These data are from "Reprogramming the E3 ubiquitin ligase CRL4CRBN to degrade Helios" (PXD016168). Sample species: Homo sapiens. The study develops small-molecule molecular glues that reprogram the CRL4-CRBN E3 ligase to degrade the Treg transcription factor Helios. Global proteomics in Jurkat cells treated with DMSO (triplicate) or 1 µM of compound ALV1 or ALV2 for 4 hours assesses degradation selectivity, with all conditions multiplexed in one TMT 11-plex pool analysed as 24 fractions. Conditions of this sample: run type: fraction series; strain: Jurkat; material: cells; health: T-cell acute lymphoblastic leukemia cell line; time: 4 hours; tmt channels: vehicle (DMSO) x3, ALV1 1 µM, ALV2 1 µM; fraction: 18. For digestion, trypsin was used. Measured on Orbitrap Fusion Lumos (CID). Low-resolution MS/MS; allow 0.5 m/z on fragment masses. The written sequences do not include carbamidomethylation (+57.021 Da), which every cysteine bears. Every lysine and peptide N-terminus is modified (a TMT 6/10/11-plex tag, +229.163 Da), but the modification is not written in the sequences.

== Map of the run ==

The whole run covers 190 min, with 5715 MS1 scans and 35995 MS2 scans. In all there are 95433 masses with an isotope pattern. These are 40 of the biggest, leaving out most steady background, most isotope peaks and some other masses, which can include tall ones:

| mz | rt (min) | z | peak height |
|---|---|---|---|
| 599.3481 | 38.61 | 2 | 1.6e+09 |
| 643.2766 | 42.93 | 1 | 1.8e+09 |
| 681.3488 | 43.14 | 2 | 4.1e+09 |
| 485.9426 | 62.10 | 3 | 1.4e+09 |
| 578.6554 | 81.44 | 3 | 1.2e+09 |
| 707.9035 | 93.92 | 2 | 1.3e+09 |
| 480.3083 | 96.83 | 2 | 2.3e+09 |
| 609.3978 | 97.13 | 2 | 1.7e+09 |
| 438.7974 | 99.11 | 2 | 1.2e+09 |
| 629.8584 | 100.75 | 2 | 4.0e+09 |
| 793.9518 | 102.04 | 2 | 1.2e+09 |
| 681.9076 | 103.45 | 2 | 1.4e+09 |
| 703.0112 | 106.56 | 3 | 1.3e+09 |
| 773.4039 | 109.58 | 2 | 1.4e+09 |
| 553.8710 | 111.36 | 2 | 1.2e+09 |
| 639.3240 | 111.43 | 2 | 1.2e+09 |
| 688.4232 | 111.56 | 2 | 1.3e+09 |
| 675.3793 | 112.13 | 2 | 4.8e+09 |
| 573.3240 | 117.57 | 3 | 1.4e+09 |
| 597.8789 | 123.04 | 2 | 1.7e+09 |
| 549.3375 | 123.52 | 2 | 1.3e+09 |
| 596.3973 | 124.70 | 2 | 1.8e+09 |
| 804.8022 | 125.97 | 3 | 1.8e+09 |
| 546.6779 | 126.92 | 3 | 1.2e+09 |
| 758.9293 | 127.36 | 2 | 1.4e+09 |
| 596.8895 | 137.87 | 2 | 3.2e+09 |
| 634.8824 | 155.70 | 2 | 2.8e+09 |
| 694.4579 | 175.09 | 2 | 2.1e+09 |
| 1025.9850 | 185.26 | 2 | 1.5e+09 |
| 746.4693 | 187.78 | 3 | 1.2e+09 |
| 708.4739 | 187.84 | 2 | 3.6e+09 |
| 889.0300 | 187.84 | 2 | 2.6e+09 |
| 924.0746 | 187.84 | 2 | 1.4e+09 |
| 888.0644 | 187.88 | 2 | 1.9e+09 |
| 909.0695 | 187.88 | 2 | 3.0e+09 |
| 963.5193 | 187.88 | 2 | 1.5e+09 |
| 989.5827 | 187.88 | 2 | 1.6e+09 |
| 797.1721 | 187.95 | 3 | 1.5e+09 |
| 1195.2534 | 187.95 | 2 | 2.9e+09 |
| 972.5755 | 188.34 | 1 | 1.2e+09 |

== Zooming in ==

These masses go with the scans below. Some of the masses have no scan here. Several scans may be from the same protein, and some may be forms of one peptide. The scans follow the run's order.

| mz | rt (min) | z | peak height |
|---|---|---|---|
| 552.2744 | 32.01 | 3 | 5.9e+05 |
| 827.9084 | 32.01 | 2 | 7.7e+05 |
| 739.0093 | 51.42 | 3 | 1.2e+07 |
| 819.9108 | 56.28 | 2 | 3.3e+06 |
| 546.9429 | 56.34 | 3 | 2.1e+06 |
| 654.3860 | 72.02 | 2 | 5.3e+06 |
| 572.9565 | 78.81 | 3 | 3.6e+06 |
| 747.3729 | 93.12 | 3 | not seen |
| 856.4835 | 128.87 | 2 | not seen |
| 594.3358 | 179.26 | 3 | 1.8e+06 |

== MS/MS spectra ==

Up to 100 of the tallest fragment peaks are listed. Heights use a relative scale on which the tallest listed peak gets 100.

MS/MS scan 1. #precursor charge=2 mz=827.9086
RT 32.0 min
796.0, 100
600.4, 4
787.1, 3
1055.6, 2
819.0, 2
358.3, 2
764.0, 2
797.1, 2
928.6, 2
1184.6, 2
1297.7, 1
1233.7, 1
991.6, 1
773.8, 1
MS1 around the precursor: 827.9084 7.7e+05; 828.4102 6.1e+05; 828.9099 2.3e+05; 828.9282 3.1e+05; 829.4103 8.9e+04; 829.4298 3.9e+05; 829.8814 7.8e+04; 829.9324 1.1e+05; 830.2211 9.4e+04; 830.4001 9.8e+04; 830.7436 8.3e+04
Proposed sequence: QIEGTGISM(ox)SACR, highly likely
Explained peaks: 358.3 (b1), 600.4 (b3), 819.0 (prec-H2O++), 928.6 (b7), 1055.6 (y10), 1184.6 (y11), 1297.7 (y12)

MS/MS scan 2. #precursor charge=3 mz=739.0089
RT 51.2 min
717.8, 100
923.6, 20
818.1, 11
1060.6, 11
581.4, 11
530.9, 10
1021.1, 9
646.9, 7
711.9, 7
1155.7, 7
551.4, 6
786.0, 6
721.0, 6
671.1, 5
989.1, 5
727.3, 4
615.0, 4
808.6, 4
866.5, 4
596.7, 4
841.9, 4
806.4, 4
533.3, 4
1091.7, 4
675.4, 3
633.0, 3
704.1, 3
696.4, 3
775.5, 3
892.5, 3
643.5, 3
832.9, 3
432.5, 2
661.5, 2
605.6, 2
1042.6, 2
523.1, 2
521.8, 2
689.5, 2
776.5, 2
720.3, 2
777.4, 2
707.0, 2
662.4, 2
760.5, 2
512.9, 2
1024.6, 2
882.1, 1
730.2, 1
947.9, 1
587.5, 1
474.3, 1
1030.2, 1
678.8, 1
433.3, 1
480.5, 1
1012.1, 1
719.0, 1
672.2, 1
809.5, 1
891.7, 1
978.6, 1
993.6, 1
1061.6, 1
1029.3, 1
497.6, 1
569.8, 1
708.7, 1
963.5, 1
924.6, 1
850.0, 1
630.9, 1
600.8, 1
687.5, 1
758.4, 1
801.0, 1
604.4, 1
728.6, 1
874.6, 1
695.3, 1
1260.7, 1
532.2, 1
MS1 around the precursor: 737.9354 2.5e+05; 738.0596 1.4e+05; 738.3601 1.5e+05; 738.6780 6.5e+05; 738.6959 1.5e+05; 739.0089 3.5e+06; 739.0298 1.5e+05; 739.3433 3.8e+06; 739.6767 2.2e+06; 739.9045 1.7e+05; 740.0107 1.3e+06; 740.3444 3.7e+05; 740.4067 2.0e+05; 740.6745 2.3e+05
Proposed sequence: ASYPCM(ox)SLHGGIDQYDR, almost certain
Explained peaks: 530.9 (y9++), 533.3 (b3-H2O), 551.4 (b3), 581.4 (y4), 646.9 (b9++), 675.4 (b10++), 696.4 (y5), 704.1 (b11++), 775.5 (y13-H2O++), 808.6 (b5), 818.1 (b13++), 832.9 (y14++), 866.5 (y7), 923.6 (y8), 924.6 (y8 13C), 1021.1 (b16++), 1042.6 (b7), 1060.6 (y9), 1061.6 (y9 13C), 1155.7 (b8)

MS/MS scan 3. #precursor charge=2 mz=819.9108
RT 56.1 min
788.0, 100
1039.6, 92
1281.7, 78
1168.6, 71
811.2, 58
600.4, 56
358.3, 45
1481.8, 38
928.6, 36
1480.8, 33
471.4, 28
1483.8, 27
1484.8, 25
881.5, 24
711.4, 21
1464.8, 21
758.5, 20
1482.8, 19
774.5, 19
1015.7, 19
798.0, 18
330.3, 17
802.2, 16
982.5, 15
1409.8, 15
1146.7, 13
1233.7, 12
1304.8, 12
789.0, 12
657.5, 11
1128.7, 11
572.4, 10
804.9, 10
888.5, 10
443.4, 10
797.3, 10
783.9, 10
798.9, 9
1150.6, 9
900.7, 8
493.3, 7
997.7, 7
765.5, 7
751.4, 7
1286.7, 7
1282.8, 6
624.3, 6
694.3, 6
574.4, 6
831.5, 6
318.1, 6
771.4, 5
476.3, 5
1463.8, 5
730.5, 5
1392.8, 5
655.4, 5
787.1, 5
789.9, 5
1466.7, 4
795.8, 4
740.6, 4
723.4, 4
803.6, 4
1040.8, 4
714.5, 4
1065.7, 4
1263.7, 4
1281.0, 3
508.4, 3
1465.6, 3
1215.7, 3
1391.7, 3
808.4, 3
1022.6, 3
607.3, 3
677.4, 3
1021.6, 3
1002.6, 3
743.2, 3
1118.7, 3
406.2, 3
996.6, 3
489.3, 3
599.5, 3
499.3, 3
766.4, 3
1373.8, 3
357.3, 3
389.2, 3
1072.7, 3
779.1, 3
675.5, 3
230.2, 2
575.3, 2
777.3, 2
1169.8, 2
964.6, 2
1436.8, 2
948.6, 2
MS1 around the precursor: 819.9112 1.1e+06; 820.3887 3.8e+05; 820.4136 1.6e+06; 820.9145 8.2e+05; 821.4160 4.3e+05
Relative to scan 1, the neutral mass is about 16.00 Da lighter. Shared peaks include scan 1's b1, b3 and b7. Shifted by that mass: scan 1's y10 to 1039.6, y11 to 1168.6, y12 to 1281.7.
Proposed sequence: QIEGTGISMSACR, almost certain
Explained peaks: 318.1 (y2-NH3), 330.3 (a1), 358.3 (b1), 389.2 (y3-NH3), 406.2 (y3), 443.4 (a2), 471.4 (b2), 476.3 (y4-NH3), 493.3 (y4), 572.4 (a3), 600.4 (b3), 607.3 (y5-NH3), 624.3 (y5), 657.5 (b4), 694.3 (y6-NH3), 711.4 (y6), 730.5 (a5), 740.6 (b5-H2O), 758.5 (b5), 811.2 (prec-H2O++), 881.5 (y8), 928.6 (b7), 964.6 (y9-H2O), 982.5 (y9), 997.7 (b8-H2O), 1015.7 (b8), 1021.6 (y10-H2O), 1022.6 (y10-NH3), 1039.6 (y10), 1040.8 (y10 13C), 1118.7 (a9), 1128.7 (b9-H2O), 1146.7 (b9), 1150.6 (y11-H2O), 1168.6 (y11), 1169.8 (y11 13C), 1215.7 (b10-H2O), 1233.7 (b10), 1263.7 (y12-H2O), 1281.7 (y12), 1282.8 (y12 13C), 1286.7 (b11-H2O), 1304.8 (b11), 1436.8 (a12), 1464.8 (b12), 1465.6 (b12 13C)

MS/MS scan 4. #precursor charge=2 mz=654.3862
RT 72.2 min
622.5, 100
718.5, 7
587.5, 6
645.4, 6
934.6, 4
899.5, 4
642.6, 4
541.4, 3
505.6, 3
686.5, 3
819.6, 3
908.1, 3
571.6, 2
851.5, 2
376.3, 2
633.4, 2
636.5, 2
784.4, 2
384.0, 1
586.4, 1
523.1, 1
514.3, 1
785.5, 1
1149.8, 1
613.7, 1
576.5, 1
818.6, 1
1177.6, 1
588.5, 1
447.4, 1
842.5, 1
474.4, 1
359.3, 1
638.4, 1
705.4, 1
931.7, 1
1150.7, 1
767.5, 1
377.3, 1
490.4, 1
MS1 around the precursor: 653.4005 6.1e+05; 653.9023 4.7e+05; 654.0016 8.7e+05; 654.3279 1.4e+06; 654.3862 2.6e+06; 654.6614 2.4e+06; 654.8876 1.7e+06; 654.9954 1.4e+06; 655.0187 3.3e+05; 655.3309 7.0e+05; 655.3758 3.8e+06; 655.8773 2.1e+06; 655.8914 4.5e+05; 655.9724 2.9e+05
Proposed sequence: M(ox)IIEEAK, more likely than not; ELVDVM(ox)K, less likely
Another sequence also explains some of the peaks.
Explained peaks, taking the likeliest candidate: 645.4 (prec-H2O++)

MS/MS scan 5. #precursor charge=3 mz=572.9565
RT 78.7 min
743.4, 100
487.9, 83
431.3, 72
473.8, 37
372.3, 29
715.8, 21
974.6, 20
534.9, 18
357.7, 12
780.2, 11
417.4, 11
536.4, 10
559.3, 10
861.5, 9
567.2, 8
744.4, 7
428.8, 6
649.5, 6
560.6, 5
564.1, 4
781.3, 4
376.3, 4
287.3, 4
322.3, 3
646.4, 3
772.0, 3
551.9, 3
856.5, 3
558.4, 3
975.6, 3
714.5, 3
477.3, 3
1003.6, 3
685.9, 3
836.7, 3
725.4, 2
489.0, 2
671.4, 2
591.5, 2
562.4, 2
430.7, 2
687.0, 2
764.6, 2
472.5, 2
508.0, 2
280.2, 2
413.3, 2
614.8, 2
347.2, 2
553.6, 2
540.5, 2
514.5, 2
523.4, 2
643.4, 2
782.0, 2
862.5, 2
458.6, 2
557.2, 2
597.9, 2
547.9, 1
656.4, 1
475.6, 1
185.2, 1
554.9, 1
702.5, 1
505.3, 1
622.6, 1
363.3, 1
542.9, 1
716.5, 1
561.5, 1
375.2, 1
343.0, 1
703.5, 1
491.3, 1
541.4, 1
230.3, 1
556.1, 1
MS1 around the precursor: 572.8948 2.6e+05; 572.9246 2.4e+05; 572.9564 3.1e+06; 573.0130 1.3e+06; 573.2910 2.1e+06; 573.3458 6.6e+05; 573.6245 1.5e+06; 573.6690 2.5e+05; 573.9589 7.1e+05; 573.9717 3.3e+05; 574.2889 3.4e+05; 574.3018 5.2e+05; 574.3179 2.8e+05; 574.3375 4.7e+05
Proposed sequence: FHEAFIPSPDGDR, almost certain
Explained peaks: 322.3 (b3++), 357.7 (b4++), 372.3 (y7++), 428.8 (y8++), 431.3 (b5++), 487.9 (b6++), 536.4 (b7++), 559.3 (y5), 646.4 (y6), 685.9 (b10++), 725.4 (y7-H2O), 743.4 (y7), 744.4 (y7 13C), 772.0 (b12++), 856.5 (y8), 861.5 (b5), 862.5 (b5 13C), 974.6 (b6), 975.6 (b6 13C), 1003.6 (y9)

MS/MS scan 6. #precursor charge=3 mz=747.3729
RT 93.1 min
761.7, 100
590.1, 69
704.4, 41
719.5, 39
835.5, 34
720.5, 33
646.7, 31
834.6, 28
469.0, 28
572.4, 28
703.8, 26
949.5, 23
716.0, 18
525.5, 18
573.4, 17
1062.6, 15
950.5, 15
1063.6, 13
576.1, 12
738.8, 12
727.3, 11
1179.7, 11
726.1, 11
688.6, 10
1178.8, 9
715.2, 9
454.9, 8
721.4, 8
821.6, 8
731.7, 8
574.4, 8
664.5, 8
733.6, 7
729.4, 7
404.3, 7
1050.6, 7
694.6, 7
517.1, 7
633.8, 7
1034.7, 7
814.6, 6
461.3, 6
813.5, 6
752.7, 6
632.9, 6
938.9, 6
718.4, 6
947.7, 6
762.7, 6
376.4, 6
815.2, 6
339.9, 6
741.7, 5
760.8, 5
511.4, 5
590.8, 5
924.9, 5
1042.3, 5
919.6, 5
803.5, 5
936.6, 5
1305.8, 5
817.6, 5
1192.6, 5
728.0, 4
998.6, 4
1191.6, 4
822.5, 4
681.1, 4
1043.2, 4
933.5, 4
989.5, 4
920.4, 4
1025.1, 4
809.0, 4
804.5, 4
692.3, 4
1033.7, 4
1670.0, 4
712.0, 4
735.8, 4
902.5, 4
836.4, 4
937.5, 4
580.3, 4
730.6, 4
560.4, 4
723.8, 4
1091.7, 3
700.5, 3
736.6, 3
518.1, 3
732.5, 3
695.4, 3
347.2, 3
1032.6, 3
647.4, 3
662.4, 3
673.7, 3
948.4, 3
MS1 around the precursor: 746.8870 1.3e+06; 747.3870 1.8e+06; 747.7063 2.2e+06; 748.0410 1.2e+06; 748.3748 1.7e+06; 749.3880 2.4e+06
Proposed sequence: RYEEELEIN(deam)DFPQTAR, more likely than not; RYEEELEINDFPQ(deam)TAR, less likely
The peaks do not settle the modification site.
Explained peaks, taking the likeliest candidate: 347.2 (y3), 404.3 (b4++), 469.0 (b5++), 525.5 (b6++), 572.4 (y5), 590.1 (b7++), 646.7 (b8++), 703.8 (b9++), 719.5 (y6), 761.7 (b10++), 834.6 (y7), 936.6 (b5), 937.5 (b5 13C), 949.5 (y8), 950.5 (y8 13C), 1032.6 (b6-NH3), 1033.7 (b15++), 1062.6 (y9), 1178.8 (b7), 1191.6 (y10)

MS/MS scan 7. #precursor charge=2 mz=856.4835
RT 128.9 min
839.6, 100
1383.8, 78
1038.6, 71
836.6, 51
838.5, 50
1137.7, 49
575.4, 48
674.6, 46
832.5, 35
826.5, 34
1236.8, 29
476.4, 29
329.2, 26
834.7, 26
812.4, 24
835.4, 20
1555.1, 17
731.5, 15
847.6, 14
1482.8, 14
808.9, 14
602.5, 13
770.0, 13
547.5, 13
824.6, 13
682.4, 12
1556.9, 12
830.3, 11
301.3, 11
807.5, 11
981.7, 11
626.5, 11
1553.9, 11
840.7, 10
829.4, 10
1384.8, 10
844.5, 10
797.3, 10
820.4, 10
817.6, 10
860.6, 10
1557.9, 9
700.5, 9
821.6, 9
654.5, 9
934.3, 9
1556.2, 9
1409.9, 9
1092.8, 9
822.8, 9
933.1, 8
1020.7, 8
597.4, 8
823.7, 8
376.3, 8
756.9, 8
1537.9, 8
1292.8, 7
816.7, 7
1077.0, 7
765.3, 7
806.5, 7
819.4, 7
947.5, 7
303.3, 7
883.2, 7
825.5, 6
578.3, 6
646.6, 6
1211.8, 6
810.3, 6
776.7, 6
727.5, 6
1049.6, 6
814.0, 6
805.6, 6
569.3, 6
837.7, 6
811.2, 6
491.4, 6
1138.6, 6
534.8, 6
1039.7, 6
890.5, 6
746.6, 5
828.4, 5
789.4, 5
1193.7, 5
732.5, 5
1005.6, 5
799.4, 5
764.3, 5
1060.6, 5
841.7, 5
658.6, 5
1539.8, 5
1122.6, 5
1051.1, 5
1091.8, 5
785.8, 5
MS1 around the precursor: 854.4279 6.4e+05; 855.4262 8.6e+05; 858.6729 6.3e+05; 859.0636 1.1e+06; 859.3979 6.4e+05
Proposed sequence: VFVVGESYTVVQR, almost certain
Explained peaks: 301.3 (a1), 303.3 (y2), 329.2 (b1), 476.4 (b2), 491.4 (y8++), 547.5 (a3), 575.4 (b3), 602.5 (y5), 646.6 (a4), 674.6 (b4), 731.5 (b5), 732.5 (b5 13C), 847.6 (prec-H2O++), 860.6 (b6), 947.5 (b7), 981.7 (y8), 1038.6 (y9), 1039.7 (y9 13C), 1137.7 (y10), 1138.6 (y10 13C), 1193.7 (b9-H2O), 1211.8 (b9), 1236.8 (y11), 1292.8 (b10-H2O), 1383.8 (y12), 1384.8 (y12 13C), 1409.9 (b11), 1537.9 (b12)

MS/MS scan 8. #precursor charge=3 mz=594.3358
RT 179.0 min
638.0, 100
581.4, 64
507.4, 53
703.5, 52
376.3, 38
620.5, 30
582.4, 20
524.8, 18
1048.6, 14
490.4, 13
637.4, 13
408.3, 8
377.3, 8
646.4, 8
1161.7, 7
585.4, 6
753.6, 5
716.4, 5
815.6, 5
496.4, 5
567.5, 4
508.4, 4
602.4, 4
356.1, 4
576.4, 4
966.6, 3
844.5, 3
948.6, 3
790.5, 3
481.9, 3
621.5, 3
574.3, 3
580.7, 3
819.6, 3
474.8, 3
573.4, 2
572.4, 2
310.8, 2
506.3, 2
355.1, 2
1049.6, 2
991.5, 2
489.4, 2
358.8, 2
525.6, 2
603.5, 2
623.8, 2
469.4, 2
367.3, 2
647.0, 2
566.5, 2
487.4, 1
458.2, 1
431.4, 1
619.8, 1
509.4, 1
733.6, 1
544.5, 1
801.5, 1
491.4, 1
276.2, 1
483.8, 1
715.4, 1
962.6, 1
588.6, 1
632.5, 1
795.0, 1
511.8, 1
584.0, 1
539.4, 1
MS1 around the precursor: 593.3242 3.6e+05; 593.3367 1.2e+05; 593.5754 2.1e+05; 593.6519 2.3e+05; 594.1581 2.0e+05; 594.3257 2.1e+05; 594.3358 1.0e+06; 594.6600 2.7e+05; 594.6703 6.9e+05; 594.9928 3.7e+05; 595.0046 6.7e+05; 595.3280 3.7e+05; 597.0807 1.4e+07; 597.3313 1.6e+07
Proposed sequence: GEVAEEFGIIMK, almost certain
Explained peaks: 310.8 (y3++), 376.3 (y1), 377.3 (y1 13C), 490.4 (y2-NH3), 491.4 (y2-NH3 13C), 496.4 (b7++), 507.4 (y2), 508.4 (y2 13C), 524.8 (b8++), 572.4 (b9-H2O++), 581.4 (b9++), 602.4 (y3-H2O), 603.5 (y3-H2O 13C), 620.5 (y3), 621.5 (y3 13C), 638.0 (b10++), 703.5 (b11++), 790.5 (y5), 844.5 (b6), 1048.6 (b8), 1049.6 (b8 13C), 1161.7 (b9)

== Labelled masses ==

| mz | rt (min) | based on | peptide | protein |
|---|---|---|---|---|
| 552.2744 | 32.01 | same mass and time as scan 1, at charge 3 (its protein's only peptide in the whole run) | QIEGTGISM(ox)SACR | CDK8 (or a close relative) (rests on one peptide) |
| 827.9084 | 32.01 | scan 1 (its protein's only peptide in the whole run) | QIEGTGISM(ox)SACR | CDK8 (or a close relative) (rests on one peptide) |
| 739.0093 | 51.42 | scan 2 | ASYPCM(ox)SLHGGIDQYDR | DDX46 |
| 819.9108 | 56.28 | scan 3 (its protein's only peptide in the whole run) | QIEGTGISMSACR | CDK8 (or a close relative) (rests on one peptide) |
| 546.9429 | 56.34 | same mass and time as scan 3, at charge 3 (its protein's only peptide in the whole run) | QIEGTGISMSACR | CDK8 (or a close relative) (rests on one peptide) |
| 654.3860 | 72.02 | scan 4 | M(ox)IIEEAK (uncertain) | CCT5 (or a close relative), if the peptide is right |
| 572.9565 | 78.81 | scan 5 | FHEAFIPSPDGDR | DIS3L2 |
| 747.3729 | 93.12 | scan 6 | RYEEELEIN(deam)DFPQTAR (site uncertain) | DDX46 |
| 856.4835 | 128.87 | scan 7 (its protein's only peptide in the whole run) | VFVVGESYTVVQR | ITPK1 (rests on one peptide) |
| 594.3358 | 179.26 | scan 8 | GEVAEEFGIIMK | USP8 |

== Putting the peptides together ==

- Scans 2 and 6: 2 peptides of Probable ATP-dependent RNA helicase DDX46 (DDX46, Q7L014). These scans cover residues 642-658 and 931-946 of its 1031 residues.